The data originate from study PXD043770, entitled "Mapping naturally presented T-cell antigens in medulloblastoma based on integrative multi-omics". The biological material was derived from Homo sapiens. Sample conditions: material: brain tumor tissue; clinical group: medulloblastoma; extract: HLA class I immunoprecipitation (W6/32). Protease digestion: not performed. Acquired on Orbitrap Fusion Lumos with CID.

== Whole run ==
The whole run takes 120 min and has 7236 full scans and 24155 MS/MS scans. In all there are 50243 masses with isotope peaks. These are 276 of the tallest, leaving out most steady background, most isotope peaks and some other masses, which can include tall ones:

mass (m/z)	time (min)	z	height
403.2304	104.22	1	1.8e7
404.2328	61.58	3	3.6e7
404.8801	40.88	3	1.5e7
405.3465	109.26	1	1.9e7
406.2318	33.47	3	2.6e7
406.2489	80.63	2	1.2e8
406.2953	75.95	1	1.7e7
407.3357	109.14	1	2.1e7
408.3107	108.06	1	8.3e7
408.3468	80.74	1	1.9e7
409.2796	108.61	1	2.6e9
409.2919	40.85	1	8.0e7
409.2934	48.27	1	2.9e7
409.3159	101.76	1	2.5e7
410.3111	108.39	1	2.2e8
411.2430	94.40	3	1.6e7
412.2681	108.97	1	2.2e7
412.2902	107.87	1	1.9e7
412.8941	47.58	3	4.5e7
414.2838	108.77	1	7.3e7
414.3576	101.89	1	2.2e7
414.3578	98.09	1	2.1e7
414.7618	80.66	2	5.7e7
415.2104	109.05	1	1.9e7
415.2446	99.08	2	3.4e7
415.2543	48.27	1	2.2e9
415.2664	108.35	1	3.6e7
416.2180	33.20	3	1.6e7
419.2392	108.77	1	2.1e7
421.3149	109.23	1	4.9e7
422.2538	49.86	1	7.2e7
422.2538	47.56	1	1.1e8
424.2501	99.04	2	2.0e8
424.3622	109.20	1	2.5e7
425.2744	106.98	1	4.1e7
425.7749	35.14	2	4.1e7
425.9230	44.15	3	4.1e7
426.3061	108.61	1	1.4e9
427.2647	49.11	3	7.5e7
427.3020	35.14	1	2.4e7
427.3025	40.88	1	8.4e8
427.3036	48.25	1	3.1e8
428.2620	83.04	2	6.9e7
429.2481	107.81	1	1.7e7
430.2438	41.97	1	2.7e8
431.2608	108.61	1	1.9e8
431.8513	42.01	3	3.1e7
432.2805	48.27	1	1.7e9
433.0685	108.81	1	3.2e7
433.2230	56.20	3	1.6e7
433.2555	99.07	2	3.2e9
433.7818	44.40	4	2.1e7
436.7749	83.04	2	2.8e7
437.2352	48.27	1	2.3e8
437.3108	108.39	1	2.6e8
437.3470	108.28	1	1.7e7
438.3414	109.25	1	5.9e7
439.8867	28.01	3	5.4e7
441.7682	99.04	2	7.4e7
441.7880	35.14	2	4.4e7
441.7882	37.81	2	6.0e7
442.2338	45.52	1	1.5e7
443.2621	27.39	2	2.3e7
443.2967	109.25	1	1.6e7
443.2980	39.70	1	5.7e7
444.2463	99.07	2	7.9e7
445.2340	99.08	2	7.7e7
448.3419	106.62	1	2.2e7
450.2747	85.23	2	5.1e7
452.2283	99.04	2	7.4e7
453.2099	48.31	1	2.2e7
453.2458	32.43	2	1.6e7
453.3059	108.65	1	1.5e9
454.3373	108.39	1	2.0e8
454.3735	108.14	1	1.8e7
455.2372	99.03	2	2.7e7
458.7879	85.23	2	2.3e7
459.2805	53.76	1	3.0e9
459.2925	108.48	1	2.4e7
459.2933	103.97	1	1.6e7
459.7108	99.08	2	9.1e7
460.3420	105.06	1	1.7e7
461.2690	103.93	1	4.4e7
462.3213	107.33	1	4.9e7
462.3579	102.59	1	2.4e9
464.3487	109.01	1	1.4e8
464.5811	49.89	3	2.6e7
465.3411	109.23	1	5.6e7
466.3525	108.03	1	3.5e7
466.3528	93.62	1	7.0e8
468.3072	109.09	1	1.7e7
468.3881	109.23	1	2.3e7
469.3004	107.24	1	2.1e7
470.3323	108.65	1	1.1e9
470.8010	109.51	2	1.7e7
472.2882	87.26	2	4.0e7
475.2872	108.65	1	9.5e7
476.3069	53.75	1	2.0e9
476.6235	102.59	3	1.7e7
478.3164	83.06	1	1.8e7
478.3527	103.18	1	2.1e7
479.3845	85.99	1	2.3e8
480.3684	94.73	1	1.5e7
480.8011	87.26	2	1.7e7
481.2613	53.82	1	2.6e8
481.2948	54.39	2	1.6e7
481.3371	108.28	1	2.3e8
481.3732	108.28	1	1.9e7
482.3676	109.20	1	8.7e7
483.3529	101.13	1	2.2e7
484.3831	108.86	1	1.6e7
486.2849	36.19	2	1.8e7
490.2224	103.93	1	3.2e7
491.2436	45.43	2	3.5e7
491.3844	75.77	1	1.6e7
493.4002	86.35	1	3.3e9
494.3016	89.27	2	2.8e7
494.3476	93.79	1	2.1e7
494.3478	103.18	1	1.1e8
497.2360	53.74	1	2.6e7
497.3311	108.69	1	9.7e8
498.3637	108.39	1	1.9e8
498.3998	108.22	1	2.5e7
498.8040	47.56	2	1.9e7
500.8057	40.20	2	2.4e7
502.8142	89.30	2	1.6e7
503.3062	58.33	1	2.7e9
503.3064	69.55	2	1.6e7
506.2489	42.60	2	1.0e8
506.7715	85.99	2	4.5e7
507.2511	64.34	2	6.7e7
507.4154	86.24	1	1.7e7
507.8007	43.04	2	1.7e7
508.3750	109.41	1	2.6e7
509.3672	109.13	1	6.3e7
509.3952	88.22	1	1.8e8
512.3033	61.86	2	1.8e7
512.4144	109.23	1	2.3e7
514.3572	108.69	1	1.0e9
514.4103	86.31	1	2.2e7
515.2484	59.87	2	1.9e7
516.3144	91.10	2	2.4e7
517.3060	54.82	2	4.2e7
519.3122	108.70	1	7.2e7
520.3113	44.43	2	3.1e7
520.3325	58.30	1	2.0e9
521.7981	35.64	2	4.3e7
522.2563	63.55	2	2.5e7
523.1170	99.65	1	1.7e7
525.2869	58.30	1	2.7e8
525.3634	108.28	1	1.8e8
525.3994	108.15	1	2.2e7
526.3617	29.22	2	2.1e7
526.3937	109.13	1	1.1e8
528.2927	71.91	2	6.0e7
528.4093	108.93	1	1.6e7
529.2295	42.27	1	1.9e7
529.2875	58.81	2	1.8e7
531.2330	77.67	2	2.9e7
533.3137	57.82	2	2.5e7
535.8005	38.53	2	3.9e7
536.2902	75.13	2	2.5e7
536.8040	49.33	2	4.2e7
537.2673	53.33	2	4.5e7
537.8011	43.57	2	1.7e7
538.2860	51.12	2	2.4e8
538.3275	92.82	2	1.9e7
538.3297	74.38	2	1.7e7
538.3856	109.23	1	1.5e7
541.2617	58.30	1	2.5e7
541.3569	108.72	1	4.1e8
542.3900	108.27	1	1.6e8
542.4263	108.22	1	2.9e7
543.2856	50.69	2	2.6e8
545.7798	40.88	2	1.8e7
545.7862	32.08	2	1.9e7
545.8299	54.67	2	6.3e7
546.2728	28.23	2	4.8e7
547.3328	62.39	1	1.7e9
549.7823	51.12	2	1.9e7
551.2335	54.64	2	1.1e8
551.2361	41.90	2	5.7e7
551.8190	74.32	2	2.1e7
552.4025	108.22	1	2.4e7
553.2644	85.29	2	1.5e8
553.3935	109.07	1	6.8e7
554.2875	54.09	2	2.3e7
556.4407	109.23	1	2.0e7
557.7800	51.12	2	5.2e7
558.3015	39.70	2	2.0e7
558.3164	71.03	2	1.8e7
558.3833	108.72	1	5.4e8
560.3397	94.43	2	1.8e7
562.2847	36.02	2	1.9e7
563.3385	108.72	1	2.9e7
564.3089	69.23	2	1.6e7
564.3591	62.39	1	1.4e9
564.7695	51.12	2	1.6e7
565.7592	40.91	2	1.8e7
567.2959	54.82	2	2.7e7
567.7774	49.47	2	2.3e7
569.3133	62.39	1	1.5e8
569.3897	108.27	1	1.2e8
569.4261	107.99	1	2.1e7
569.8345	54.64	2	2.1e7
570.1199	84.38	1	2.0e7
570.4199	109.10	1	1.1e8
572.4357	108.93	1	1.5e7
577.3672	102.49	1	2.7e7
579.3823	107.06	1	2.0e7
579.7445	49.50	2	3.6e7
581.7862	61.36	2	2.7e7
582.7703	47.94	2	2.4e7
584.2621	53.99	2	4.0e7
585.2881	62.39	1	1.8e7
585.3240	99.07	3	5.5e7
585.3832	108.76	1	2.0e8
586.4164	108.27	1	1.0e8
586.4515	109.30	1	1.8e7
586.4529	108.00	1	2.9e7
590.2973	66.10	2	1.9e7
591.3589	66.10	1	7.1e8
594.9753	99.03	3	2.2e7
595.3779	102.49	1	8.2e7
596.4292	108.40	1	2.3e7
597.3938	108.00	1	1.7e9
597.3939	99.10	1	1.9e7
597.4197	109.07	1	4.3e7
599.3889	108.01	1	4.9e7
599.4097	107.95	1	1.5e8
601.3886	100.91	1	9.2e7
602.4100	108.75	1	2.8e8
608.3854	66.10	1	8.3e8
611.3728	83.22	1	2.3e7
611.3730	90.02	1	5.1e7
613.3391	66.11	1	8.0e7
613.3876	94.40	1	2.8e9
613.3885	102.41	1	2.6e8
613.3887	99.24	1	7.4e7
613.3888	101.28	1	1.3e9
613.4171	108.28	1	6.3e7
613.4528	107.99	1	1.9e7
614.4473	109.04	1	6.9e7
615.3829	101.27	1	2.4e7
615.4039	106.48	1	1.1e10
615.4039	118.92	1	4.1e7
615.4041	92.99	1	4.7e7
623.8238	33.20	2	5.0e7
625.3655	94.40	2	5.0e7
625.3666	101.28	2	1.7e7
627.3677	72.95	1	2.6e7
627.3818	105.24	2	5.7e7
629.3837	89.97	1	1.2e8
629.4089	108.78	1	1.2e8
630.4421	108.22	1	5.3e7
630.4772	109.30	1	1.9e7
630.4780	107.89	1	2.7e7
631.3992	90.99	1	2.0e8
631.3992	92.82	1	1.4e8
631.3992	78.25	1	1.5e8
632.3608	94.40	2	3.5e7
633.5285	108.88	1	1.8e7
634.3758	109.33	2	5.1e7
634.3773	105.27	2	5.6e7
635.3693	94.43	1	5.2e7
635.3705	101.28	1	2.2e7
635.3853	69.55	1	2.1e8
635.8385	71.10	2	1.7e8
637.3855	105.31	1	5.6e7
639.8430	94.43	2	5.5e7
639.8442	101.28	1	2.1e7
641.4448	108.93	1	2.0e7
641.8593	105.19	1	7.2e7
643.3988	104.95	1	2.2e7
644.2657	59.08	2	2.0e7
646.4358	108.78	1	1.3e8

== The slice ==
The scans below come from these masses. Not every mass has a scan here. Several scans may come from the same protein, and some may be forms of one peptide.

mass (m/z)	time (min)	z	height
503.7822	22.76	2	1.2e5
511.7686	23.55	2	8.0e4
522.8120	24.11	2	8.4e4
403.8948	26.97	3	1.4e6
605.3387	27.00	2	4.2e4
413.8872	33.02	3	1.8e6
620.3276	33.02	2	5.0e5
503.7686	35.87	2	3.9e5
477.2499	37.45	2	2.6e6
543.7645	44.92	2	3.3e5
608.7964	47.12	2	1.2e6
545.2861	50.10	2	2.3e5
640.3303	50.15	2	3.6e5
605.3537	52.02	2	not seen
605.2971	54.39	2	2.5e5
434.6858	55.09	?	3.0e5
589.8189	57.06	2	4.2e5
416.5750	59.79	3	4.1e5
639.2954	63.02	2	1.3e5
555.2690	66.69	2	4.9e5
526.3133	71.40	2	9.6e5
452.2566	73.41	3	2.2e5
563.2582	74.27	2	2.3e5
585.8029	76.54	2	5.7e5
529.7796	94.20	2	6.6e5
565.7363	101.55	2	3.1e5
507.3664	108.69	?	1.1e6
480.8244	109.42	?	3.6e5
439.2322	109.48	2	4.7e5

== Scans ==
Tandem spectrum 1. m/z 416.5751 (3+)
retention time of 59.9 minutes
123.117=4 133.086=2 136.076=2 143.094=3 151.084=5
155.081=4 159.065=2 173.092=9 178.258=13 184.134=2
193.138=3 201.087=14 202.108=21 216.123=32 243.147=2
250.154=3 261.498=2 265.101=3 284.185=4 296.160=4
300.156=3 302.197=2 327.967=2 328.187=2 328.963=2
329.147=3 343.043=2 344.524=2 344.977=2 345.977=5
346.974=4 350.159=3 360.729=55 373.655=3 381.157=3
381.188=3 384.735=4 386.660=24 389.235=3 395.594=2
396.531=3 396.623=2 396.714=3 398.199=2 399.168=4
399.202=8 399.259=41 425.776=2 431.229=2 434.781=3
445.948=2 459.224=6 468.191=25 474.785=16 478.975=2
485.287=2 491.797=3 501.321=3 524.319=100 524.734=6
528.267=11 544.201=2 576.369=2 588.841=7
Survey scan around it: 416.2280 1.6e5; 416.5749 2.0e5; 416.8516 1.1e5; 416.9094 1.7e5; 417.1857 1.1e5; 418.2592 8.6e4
Annotation:
360.729,y5++
474.785,y7++
524.319,y8++
588.841,y9++
201.087,b2
300.156,b3
528.267,b5
173.092,a2
328.187,internal VLD
136.076,imm(Y)
Peptide candidates:
1. AEVLDLRRLY | 0.90
Source protein: DNA-directed RNA polymerase I subunit RPA1 (POLR1A, O95602)

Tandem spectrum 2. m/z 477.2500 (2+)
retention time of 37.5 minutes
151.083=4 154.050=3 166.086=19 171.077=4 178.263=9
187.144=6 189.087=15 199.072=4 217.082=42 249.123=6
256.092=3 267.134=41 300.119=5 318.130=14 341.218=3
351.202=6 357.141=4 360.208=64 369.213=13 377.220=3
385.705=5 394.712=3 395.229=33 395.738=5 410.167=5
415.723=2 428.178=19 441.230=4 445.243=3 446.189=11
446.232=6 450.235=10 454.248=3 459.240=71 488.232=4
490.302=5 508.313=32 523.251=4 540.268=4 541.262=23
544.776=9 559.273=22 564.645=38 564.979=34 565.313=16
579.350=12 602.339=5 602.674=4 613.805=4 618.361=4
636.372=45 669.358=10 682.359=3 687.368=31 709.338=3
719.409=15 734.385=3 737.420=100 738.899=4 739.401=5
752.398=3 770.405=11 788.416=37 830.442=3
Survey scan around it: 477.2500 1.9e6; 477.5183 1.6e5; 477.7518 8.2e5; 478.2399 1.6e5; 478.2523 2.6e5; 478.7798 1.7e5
Annotation:
166.086,y1
267.134,y2
395.229,y3
508.313,y4
579.350,y5
636.372,y6
737.420,y7
369.213,y7++
217.082,b2
318.130,b3
446.189,b5
559.273,b6
687.368,b7
788.416,b8
394.712,b8++
249.123,y2-H2O
377.220,y3-H2O
490.302,y4-H2O
618.361,y6-H2O
719.409,y7-H2O
360.208,y7-H2O++
199.072,b2-H2O
300.119,b3-H2O
357.141,b4-H2O
428.178,b5-H2O
541.262,b6-H2O
669.358,b7-H2O
770.405,b8-H2O
385.705,b8-H2O++
189.087,a2
Peptide candidates:
1. SETGALKTF | 0.99
Source protein: AP-2 complex subunit mu (AP2M1, Q96CW1)

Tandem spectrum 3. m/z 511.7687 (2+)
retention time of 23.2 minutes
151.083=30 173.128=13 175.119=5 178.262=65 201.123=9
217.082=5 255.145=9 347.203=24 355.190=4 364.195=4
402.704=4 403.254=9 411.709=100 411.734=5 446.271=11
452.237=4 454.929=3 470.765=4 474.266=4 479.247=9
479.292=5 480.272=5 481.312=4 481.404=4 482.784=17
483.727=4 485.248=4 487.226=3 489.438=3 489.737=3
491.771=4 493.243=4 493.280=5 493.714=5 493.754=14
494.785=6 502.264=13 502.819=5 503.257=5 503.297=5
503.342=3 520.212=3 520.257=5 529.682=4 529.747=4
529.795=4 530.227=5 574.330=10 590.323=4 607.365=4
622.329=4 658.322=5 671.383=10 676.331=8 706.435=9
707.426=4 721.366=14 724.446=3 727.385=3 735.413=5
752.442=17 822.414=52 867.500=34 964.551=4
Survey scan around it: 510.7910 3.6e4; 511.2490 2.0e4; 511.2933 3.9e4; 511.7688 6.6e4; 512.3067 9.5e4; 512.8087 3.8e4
Annotation:
175.119,y1
347.203,y3
446.271,y4
574.330,y5
721.366,y6
822.414,y7
411.709,y7++
201.123,b2
676.331,b6
402.704,y7-H2O++
452.237,y8-H2O++
658.322,b6-H2O
173.128,a2
503.257,precursor-NH3++
Peptide candidates:
1. TVTM[+15.9949]QVTAR | 0.99
Source protein: Coatomer subunit gamma-1 (COPG1, Q9Y678)

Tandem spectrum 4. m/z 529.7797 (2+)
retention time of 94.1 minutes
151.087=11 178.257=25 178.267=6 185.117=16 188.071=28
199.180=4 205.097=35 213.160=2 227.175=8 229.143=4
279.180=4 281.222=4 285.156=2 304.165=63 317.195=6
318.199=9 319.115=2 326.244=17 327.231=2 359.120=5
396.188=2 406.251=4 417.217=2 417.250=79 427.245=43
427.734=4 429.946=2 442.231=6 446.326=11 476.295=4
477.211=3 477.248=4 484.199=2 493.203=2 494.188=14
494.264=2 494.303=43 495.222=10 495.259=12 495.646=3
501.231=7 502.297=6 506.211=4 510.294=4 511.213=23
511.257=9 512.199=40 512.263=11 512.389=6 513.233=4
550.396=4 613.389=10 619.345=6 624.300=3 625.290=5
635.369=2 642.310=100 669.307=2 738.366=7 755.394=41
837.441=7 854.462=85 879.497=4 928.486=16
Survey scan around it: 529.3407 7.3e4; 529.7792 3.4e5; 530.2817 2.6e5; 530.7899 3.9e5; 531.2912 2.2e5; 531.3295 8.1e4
Annotation:
205.097,y1
304.165,y2
417.250,y3
359.120,b3
642.310,b6
755.394,b7
854.462,b8
511.213,b5-H2O
512.199,b5-NH3
624.300,b6-H2O
625.290,b6-NH3
738.366,b7-NH3
837.441,b8-NH3
199.180,internal LI-CO
213.160,internal IV
227.175,internal LI
285.156,internal NGL
326.244,internal IIV
Peptide candidates:
1. DENGLIIVW | 0.99
Source protein: WD repeat-containing protein 35 (WDR35, Q9P2L0)

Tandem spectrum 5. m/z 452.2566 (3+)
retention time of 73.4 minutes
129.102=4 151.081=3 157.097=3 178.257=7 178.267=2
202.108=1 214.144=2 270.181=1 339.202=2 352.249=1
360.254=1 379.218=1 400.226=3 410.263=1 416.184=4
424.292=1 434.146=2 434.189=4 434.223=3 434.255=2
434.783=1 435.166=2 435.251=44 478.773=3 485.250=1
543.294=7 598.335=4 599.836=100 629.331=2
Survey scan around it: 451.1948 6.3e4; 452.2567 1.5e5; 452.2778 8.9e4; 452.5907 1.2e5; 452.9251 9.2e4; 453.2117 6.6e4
Annotation:
485.250,y3
598.335,y4
478.773,y7++
543.294,y8++
599.836,y9++
400.226,y9+++
157.097,b2
270.181,b3
629.331,b6
379.218,b7++
129.102,a2
Peptide candidates:
1. GVLEMVKIFRY | 0.99
Source protein: Unconventional myosin-XVI (MYO16, Q9Y6X6)

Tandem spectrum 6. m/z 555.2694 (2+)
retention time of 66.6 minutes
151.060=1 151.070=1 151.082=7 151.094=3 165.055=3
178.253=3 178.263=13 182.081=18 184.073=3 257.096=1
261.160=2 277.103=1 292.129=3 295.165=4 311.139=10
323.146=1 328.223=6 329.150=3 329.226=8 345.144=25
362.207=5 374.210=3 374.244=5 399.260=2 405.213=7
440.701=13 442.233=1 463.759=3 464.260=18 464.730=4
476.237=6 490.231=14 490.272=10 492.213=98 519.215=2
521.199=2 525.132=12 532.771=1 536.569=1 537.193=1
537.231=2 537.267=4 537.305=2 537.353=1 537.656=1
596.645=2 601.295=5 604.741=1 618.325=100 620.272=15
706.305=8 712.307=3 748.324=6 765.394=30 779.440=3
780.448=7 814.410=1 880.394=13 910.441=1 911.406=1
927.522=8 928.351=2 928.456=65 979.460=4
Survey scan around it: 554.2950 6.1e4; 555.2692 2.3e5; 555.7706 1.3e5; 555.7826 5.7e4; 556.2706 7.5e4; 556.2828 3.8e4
Annotation:
182.081,y1
345.144,y2
492.213,y3
620.272,y5
748.324,y6
362.207,b3
490.272,b4
618.325,b6
765.394,b7
928.456,b8
601.295,b6-NH3
910.441,b8-H2O
292.129,internal YQ
311.139,internal FY
Peptide candidates:
1. VVYQGAFYY | 0.99
Source protein: Olfactomedin-like protein 2A (OLFML2A, Q68BL7)

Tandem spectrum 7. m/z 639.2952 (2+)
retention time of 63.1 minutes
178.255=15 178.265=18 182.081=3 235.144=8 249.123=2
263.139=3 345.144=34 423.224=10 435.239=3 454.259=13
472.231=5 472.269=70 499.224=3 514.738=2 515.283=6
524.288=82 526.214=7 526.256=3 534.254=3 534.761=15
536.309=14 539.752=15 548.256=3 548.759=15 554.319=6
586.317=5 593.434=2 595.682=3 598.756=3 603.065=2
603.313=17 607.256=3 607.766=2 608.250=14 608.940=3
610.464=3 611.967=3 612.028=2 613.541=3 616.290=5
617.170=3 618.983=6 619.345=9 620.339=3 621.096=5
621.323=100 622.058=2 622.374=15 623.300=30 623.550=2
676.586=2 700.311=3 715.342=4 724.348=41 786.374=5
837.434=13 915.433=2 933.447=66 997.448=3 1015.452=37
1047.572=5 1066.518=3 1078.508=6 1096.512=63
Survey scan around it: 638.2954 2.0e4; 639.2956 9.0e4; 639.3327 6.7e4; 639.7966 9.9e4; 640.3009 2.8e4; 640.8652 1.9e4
Annotation:
182.081,y1
345.144,y2
700.311,y5
1015.452,y8
263.139,b2
715.342,b6
786.374,b7
933.447,b8
1096.512,b9
548.759,b9++
997.448,y8-H2O
499.224,y8-H2O++
915.433,b8-H2O
1078.508,b9-H2O
539.752,b9-H2O++
235.144,a2
Peptide candidates:
1. VYSDLHAFYY | 0.99
Source protein: Glycoprotein endo-alpha-1,2-mannosidase-like protein (MANEAL, Q5VSG8)

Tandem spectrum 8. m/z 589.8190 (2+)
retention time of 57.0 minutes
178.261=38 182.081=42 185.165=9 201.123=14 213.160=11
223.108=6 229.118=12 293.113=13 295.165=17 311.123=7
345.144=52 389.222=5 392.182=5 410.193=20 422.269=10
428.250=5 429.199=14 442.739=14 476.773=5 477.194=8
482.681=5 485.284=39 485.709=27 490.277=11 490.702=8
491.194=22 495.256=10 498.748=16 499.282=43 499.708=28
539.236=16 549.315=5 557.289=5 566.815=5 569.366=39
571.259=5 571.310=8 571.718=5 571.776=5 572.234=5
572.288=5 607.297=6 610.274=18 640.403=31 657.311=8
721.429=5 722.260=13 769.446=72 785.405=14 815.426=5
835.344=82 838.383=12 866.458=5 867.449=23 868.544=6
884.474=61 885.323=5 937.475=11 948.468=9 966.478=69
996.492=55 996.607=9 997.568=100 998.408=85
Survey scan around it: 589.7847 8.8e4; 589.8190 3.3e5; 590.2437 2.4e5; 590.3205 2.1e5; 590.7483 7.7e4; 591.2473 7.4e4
Annotation:
182.081,y1
295.165,y2
410.193,y3
539.236,y4
610.274,y5
838.383,y7
966.478,y8
213.160,b2
569.366,b5
640.403,b6
769.446,b7
884.474,b8
442.739,b8++
499.282,b9++
392.182,y3-H2O
948.468,y8-H2O
866.458,b8-H2O
867.449,b8-NH3
490.277,b9-H2O++
185.165,a2
201.123,internal DL-CO
229.118,internal DL
428.250,internal KDLA
429.199,internal DLAE
Peptide candidates:
1. IVKDLAEDLY | 0.99
Source protein: Alpha-parvin (PARVA, Q9NVD7)

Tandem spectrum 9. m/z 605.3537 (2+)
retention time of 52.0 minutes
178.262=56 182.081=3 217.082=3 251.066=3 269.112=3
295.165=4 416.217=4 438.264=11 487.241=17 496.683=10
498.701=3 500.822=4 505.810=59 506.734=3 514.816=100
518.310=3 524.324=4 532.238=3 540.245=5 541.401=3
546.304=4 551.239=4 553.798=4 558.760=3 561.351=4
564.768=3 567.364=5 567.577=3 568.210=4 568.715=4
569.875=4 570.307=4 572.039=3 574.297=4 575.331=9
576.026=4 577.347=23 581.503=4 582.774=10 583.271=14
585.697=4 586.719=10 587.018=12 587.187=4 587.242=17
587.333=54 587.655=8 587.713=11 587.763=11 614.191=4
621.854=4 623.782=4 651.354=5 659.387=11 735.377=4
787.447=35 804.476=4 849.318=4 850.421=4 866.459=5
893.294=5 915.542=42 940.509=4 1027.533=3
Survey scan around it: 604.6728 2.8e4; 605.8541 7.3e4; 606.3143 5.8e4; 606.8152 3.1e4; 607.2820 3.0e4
Annotation:
182.081,y1
295.165,y2
546.304,b4
659.387,b5
787.447,b6
915.542,b7
514.816,b8++
505.810,b8-H2O++
518.310,a4
Peptide candidates:
1. REFILQKIY | 0.95
Source protein: Vacuolar protein sorting-associated protein 52 homolog (VPS52, Q8N1B4)

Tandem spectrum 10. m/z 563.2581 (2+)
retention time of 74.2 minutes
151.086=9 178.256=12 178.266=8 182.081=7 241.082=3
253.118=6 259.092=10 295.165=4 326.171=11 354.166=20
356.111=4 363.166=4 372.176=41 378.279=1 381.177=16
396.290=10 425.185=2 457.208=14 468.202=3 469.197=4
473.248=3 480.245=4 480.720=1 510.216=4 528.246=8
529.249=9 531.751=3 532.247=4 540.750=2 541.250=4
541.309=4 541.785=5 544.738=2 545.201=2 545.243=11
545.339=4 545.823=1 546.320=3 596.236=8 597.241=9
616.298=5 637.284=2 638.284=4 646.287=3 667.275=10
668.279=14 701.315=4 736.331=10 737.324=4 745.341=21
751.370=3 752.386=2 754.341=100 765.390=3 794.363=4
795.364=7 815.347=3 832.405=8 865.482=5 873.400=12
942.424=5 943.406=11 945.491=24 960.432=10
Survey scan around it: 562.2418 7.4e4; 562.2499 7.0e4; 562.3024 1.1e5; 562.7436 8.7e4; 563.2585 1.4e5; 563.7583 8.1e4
Annotation:
253.118,y2
381.177,y3
510.216,y4
754.341,y6
259.092,b2
372.176,b3
616.298,b5
745.341,b6
873.400,b7
960.432,b8
363.166,y3-H2O
736.331,y6-H2O
241.082,b2-H2O
354.166,b3-H2O
942.424,b8-H2O
943.406,b8-NH3
Peptide candidates:
1. EEIPFEQSF | 0.99
Source protein: Zinc finger protein 772 (ZNF772, Q68DY9)
Likely also present: GLM[+15.9949]DYAFQY (2+), giving y1 182.081, y3 457.208, y4 528.246, b5 596.236, b6 667.275

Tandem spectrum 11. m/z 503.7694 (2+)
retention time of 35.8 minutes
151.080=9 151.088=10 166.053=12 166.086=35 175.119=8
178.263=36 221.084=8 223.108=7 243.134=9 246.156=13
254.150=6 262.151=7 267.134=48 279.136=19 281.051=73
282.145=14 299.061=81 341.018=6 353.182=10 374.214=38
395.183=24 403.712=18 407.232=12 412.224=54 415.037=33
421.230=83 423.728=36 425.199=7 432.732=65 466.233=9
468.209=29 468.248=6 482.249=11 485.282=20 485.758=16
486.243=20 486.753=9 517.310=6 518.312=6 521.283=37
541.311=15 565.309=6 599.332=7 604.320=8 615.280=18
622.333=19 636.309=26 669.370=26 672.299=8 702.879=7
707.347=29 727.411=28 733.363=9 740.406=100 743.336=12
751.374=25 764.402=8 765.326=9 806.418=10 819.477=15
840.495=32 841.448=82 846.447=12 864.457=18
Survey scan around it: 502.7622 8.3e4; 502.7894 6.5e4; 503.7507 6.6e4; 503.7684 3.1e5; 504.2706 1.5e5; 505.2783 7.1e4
Annotation:
166.086,y1
267.134,y2
466.233,y4
622.333,y5
751.374,y6
864.457,y7
432.732,y7++
468.248,y8++
541.311,b5
669.370,b6
740.406,b7
841.448,b8
421.230,b8++
604.320,y5-H2O
733.363,y6-H2O
846.447,y7-H2O
423.728,y7-H2O++
262.151,b5-H2O++
412.224,b8-H2O++
243.134,internal LE
Peptide candidates:
1. AALERQATF | 0.99
Source protein: Laminin subunit beta-2 (LAMB2, P55268)

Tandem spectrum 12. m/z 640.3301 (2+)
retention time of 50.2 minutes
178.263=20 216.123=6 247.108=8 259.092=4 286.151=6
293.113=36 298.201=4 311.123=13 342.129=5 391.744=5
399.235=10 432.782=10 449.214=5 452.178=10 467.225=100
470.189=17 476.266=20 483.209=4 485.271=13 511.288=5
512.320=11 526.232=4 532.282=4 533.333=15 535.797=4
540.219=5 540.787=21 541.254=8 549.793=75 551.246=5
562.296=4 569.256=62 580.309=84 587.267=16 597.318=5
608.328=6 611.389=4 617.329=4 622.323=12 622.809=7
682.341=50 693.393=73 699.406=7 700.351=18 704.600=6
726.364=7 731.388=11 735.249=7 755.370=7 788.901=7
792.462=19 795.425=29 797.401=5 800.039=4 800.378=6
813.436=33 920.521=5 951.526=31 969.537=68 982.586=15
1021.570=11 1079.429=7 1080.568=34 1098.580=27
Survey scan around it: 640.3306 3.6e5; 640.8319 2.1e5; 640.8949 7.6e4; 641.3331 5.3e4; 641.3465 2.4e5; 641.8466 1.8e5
Annotation:
311.123,y2
467.225,y3
580.309,y4
693.393,y5
792.462,y6
920.521,y7
1021.570,y8
511.288,y8++
259.092,b2
587.267,b5
700.351,b6
813.436,b7
969.537,b8
485.271,b8++
1098.580,b9
549.793,b9++
293.113,y2-H2O
449.214,y3-H2O
562.296,y4-H2O
342.129,b3-H2O
470.189,b4-H2O
569.256,b5-H2O
682.341,b6-H2O
795.425,b7-H2O
951.526,b8-H2O
476.266,b8-H2O++
1080.568,b9-H2O
540.787,b9-H2O++
286.151,internal RE
399.235,internal LRE
512.320,internal ILRE
Peptide candidates:
1. EETQVILREY | 0.99
Source protein: Adenylate cyclase type 3 (ADCY3, O60266)

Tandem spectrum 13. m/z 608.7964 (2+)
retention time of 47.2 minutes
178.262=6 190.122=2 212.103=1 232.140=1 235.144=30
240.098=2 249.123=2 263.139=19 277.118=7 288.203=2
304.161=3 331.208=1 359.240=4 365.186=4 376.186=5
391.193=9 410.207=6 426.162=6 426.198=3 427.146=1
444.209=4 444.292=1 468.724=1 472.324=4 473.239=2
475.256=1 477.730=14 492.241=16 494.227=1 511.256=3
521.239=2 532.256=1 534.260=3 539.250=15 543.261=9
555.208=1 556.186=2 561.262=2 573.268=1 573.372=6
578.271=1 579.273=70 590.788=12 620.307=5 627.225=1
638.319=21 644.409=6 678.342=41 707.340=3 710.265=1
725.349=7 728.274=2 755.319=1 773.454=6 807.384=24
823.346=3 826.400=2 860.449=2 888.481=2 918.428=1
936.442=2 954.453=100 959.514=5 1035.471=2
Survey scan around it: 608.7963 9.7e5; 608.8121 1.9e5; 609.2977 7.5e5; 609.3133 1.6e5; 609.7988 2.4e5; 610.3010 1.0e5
Annotation:
304.161,y2
391.193,y3
492.241,y4
579.273,y5
678.342,y6
807.384,y7
954.453,y8
477.730,y8++
263.139,b2
410.207,b3
539.250,b4
638.319,b5
725.349,b6
826.400,b7
561.262,y5-H2O
936.442,y8-H2O
468.724,y8-H2O++
521.239,b4-H2O
620.307,b5-H2O
707.340,b6-H2O
235.144,a2
511.256,a4
249.123,internal FE-CO
277.118,internal FE
376.186,internal VFE
475.256,internal VFEV
Peptide candidates:
1. YVFEVSTSER | 0.99
Source protein: Transcriptional enhancer factor TEF-4 (TEAD2, Q15562)
Likely also present: QEADEATLARL (2+), giving y2 288.203, y3 359.240, y4 472.324, y5 573.372, y6 644.409, y7 773.454, y8 888.481, y9 959.514

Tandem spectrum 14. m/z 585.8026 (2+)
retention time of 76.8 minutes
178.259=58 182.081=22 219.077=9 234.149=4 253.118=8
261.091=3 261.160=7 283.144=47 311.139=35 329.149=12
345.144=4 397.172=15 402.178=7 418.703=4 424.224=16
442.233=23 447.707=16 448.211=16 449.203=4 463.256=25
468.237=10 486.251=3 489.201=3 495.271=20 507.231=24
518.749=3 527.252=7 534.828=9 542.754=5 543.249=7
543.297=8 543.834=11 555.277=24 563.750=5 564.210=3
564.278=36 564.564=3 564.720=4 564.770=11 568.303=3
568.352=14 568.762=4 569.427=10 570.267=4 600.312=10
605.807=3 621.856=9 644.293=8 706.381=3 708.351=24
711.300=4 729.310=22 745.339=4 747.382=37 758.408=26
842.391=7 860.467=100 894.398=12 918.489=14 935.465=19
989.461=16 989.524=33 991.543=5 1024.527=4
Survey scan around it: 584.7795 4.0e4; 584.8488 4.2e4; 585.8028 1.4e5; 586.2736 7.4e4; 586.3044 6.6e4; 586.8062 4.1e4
Annotation:
182.081,y1
253.118,y2
463.256,y4
600.312,y5
747.382,y6
860.467,y7
311.139,b2
424.224,b3
708.351,b5
918.489,b7
989.524,b8
495.271,b8++
283.144,a2
261.160,internal LF
Peptide candidates:
1. FYLFHPLAY | 0.99
Source protein: Protein O-mannosyl-transferase 2 (POMT2, Q9UKY4)

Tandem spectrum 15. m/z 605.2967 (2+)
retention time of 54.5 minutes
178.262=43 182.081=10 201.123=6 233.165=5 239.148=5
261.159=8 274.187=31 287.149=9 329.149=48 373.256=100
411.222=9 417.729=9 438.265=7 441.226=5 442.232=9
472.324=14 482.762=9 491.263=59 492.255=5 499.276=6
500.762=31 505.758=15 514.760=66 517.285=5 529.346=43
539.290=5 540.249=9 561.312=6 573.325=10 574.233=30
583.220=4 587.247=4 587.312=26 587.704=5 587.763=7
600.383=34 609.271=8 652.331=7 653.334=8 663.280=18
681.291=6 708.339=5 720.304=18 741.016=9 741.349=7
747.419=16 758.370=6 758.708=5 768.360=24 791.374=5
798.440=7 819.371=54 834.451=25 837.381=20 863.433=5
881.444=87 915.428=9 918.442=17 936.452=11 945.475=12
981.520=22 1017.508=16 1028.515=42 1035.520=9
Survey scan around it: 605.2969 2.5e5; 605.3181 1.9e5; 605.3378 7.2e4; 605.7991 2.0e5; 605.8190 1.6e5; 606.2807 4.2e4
Annotation:
182.081,y1
329.149,y2
442.232,y3
798.440,y6
945.475,y7
540.249,b4
768.360,b6
881.444,b7
441.226,b7++
1028.515,b8
514.760,b8++
652.331,y5-H2O
863.433,b7-H2O
505.758,b8-H2O++
Peptide candidates:
1. YTM[+15.9949]KEVLFY | 0.99
Source protein: E3 ubiquitin-protein ligase Mdm2 (MDM2, Q00987)
Likely also present: EVFSM[+15.9949]AGVVVR (2+), giving y2 274.187, y3 373.256, y4 472.324, y5 529.346, y6 600.383, b6 681.291, y7 747.419, y8 834.451, b8 837.381, b9 936.452, y9 981.520, b10 1035.520

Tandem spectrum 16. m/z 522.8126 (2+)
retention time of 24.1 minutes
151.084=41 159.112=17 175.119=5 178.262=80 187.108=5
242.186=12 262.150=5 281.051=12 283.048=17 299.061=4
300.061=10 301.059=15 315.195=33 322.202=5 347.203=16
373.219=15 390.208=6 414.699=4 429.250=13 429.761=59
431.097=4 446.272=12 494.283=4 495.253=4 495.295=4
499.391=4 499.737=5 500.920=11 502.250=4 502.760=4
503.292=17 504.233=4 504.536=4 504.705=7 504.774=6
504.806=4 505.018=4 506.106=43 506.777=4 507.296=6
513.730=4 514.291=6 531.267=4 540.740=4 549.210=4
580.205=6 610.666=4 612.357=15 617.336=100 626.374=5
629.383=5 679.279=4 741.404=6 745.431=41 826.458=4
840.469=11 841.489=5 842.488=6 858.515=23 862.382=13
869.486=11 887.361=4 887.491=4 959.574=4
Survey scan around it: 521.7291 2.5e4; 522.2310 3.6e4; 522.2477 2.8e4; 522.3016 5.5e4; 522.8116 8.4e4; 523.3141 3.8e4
Annotation:
175.119,y1
262.150,y2
390.208,y3
503.292,y4
617.336,y5
745.431,y6
373.219,y6++
858.515,y7
429.761,y7++
187.108,b2
841.489,y7-NH3
159.112,a2
Peptide candidates:
1. SVIKNLQSR | 0.99
Source protein: Telomere-associated protein RIF1 (RIF1, Q5UIP0)

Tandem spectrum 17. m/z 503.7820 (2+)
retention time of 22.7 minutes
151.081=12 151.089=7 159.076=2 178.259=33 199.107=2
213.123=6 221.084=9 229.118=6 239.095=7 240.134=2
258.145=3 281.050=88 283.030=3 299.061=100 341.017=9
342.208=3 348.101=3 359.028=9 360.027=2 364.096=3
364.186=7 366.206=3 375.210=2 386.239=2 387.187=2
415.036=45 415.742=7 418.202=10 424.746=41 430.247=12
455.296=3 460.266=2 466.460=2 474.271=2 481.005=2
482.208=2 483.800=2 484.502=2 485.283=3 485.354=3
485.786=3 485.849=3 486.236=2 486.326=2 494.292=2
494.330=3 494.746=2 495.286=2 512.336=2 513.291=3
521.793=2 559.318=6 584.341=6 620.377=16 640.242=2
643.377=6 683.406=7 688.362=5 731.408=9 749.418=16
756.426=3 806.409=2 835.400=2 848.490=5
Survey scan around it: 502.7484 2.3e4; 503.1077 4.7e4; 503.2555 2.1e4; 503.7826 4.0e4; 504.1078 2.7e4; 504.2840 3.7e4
Annotation:
364.186,y3
620.377,y5
749.418,y6
375.210,y6++
848.490,y7
424.746,y7++
460.266,y8++
159.076,b2
258.145,b3
387.187,b4
643.377,b6
474.271,y4-H2O
731.408,y6-H2O
366.206,y6-H2O++
415.742,y7-H2O++
240.134,b3-H2O
386.239,internal EKK
455.296,internal KKPT
Peptide candidates:
1. SAVEKKPTF | 0.99
Source protein: Antiviral innate immune response effector IFIT1 (IFIT1, P09914)

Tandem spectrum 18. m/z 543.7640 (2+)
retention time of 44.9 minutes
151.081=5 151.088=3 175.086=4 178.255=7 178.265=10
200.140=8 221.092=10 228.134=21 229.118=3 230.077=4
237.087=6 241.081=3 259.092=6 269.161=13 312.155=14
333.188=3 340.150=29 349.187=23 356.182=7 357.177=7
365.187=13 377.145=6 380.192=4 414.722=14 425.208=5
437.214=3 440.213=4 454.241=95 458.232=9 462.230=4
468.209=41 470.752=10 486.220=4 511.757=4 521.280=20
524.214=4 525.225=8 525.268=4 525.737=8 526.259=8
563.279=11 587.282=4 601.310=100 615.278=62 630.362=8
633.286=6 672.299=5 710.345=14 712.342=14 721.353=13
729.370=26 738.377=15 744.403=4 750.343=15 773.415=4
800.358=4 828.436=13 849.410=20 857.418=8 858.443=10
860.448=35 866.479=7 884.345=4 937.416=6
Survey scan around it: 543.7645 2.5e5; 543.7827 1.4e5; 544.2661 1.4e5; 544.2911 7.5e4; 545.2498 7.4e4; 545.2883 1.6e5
Annotation:
269.161,y2
454.241,y4
601.310,y5
729.370,y6
365.187,y6++
828.436,y7
414.722,y7++
259.092,b2
486.220,b4
633.286,b5
380.192,y3-NH3
437.214,y4-NH3
712.342,y6-NH3
241.081,b2-H2O
340.150,b3-H2O
468.209,b4-H2O
615.278,b5-H2O
672.299,b6-H2O
800.358,b7-H2O
937.416,b8-H2O
200.140,internal VQ-CO
228.134,internal VQ
229.118,internal EV
357.177,internal EVQ
Peptide candidates:
1. EEVQFGQHL | 0.99
Source protein: Ribosomal oxygenase 1 (RIOX1, Q9H6W3)

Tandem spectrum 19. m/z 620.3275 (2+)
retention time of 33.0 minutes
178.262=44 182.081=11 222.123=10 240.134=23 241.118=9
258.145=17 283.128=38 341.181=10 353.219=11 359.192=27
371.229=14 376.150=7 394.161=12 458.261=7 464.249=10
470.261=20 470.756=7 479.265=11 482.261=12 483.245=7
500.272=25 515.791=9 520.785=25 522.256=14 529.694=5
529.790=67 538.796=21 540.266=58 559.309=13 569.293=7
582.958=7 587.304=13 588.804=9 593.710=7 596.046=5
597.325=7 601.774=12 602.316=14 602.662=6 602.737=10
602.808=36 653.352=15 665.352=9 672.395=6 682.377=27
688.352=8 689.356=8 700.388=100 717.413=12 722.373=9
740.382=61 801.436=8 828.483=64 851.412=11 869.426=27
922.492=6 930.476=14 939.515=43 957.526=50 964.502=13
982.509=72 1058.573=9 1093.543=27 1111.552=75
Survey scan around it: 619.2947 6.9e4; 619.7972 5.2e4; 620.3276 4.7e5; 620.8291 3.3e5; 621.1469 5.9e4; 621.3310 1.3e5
Annotation:
182.081,y1
283.128,y2
540.266,y4
653.352,y5
740.382,y6
869.426,y7
982.509,y8
1111.552,y9
258.145,b2
371.229,b3
500.272,b4
587.304,b5
700.388,b6
828.483,b7
957.526,b8
479.265,b8++
1058.573,b9
529.790,b9++
394.161,y3-H2O
522.256,y4-H2O
722.373,y6-H2O
851.412,y7-H2O
964.502,y8-H2O
1093.543,y9-H2O
240.134,b2-H2O
241.118,b2-NH3
353.219,b3-H2O
482.261,b4-H2O
483.245,b4-NH3
569.293,b5-H2O
682.377,b6-H2O
939.515,b8-H2O
470.261,b8-H2O++
470.756,b8-NH3++
520.785,b9-H2O++
559.309,a5
672.395,a6
341.181,internal KET-H2O
359.192,internal KET
458.261,internal ESIK
Peptide candidates:
1. KELESIKETY | 0.99
Source protein: Formin-like protein 3 (FMNL3, Q8IVF7)

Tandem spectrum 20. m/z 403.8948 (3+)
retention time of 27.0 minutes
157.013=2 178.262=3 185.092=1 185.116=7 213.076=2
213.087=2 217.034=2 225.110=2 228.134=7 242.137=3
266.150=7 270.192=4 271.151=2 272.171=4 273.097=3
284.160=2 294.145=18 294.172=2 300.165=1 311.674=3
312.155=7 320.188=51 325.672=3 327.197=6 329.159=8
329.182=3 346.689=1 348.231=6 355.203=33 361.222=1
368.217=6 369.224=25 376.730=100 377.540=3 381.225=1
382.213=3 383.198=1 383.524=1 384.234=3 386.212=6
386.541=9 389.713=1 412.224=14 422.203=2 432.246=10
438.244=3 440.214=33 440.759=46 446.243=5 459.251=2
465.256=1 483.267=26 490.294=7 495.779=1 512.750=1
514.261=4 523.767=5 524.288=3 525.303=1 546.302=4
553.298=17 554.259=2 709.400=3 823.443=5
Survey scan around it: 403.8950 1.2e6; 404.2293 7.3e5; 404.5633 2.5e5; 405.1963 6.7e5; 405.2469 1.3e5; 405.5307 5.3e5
Annotation:
272.171,y2
369.224,y3
185.116,y3++
483.267,y4
242.137,y4++
320.188,y5++
376.730,y6++
440.759,y7++
490.294,y8++
327.197,y8+++
465.256,y4-H2O
311.674,y5-NH3++
368.217,y6-NH3++
432.246,y7-NH3++
213.087,b2-H2O
312.155,b3-H2O
440.214,b4-H2O
553.298,b5-H2O
709.400,b6-H2O
355.203,b6-H2O++
823.443,b7-H2O
412.224,b7-H2O++
228.134,internal VQ
270.192,internal LR
271.151,internal RN
329.182,internal TVQ
384.234,internal LRN
Peptide candidates:
1. ETVQLRNPPR | 0.99
Source protein: Serine/threonine-protein kinase 4 (STK4, Q13043)

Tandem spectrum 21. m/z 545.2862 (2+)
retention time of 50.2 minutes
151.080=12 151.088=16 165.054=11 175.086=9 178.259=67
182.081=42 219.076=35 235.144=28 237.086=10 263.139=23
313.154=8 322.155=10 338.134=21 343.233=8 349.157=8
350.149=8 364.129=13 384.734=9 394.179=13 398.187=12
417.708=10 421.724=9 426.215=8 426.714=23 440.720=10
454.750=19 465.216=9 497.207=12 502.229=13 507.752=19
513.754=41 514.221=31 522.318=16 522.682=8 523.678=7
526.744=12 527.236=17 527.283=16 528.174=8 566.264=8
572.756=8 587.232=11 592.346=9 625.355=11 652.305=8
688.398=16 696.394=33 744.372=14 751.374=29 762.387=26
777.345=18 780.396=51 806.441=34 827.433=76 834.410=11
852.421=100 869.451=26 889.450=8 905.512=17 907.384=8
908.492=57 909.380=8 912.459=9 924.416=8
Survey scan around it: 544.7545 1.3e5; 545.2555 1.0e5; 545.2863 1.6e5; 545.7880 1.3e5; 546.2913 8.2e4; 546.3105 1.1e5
Annotation:
182.081,y1
625.355,y5
696.394,y6
394.179,b3
465.216,b4
566.264,b5
908.492,b8
454.750,b8++
Peptide candidates:
1. M[+15.9949]VFATKLTY | 0.99
Source protein: DNA-directed RNA polymerase I subunit RPA1 (POLR1A, O95602)

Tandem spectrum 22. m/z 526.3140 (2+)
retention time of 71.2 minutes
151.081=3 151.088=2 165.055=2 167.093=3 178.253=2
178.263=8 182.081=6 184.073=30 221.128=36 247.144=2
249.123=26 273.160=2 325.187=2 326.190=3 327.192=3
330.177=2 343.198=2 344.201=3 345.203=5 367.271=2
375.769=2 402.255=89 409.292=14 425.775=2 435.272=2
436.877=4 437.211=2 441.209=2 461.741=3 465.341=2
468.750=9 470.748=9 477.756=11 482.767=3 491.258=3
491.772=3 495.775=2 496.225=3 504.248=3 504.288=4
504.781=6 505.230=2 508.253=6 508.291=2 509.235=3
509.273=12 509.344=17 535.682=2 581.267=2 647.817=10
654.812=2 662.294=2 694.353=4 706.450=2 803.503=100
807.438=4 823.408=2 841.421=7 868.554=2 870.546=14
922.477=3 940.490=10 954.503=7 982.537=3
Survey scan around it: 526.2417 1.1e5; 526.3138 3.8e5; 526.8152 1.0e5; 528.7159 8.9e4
Annotation:
182.081,y1
706.450,y6
803.503,y7
402.255,y7++
249.123,b2
870.546,b8
221.128,a2
509.344,internal PGIKL
Peptide candidates:
1. TFPGIKLIY | 0.90
Source protein: Large neutral amino acids transporter small subunit 4 (SLC43A2, Q8N370) (or a close relative)

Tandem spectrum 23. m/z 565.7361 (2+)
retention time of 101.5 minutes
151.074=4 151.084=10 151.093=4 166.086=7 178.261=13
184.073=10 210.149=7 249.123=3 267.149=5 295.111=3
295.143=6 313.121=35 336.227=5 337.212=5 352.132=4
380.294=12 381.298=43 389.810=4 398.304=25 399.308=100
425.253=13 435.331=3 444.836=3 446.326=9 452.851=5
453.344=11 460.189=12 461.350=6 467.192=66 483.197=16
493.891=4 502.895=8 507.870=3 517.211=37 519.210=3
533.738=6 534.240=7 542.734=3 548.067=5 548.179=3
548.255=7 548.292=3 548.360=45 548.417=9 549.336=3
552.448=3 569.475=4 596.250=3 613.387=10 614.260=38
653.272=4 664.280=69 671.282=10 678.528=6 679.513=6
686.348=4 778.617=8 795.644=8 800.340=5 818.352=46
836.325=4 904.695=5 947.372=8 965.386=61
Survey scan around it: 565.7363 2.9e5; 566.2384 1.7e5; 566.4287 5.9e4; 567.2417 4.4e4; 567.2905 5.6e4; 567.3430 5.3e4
Annotation:
166.086,y1
313.121,y2
460.189,y3
517.211,y4
664.280,y5
836.325,y7
295.143,b2
467.192,b4
614.260,b5
671.282,b6
818.352,b7
965.386,b8
249.123,y2-CH4SO
295.111,y2-H2O
596.250,b5-H2O
653.272,b6-H2O
800.340,b7-H2O
947.372,b8-H2O
267.149,a2
533.738,precursor-CH4SO++
352.132,internal GFM[+15.9949]
534.240,precursor-CH4SO++ iso1
Peptide candidates:
1. FFGDFGFM[+15.9949]F | 0.99
Source protein: DnaJ homolog subfamily B member 11 (DNAJB11, Q9UBS4)

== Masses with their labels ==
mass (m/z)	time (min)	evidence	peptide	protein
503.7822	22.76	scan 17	SAVEKKPTF	IFIT1
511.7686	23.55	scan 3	TVTM[+15.9949]QVTAR	COPG1
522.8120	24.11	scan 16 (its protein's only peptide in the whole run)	SVIKNLQSR	RIF1 (rests on one peptide)
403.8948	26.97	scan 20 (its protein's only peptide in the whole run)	ETVQLRNPPR	STK4 (rests on one peptide)
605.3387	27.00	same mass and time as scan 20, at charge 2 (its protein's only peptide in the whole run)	ETVQLRNPPR	STK4 (rests on one peptide)
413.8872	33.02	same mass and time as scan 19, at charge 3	KELESIKETY	FMNL3
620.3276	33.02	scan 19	KELESIKETY	FMNL3
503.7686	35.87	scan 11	AALERQATF	LAMB2
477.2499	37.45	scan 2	SETGALKTF	AP2M1
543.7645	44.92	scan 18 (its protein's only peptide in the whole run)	EEVQFGQHL	RIOX1 (rests on one peptide)
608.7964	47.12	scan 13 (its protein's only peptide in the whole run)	YVFEVSTSER	TEAD2 (rests on one peptide)
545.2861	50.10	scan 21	M[+15.9949]VFATKLTY	POLR1A
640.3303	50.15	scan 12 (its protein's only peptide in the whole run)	EETQVILREY	ADCY3 (rests on one peptide)
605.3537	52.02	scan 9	REFILQKIY	VPS52
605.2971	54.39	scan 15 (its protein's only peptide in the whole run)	YTM[+15.9949]KEVLFY	MDM2 (rests on one peptide)
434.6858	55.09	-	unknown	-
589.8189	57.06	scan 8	IVKDLAEDLY	PARVA
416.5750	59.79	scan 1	AEVLDLRRLY	POLR1A
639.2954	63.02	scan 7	VYSDLHAFYY	MANEAL
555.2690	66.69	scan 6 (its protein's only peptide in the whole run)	VVYQGAFYY	OLFML2A (rests on one peptide)
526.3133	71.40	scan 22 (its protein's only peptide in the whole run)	TFPGIKLIY	SLC43A2 (or a close relative) (rests on one peptide)
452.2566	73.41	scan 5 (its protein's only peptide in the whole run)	GVLEMVKIFRY	MYO16 (rests on one peptide)
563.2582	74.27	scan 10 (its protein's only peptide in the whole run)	EEIPFEQSF	ZNF772 (rests on one peptide)
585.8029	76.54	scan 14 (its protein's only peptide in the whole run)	FYLFHPLAY	POMT2 (rests on one peptide)
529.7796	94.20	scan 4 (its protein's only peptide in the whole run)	DENGLIIVW	WDR35 (rests on one peptide)
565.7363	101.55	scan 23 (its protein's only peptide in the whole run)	FFGDFGFM[+15.9949]F	DNAJB11 (rests on one peptide)
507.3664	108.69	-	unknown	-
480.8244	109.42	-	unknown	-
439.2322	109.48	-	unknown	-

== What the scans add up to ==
- Scans 1 and 21: 2 peptides of DNA-directed RNA polymerase I subunit RPA1 (POLR1A, O95602). These scans cover residues 460-468 and 1592-1601 of its 1720 residues.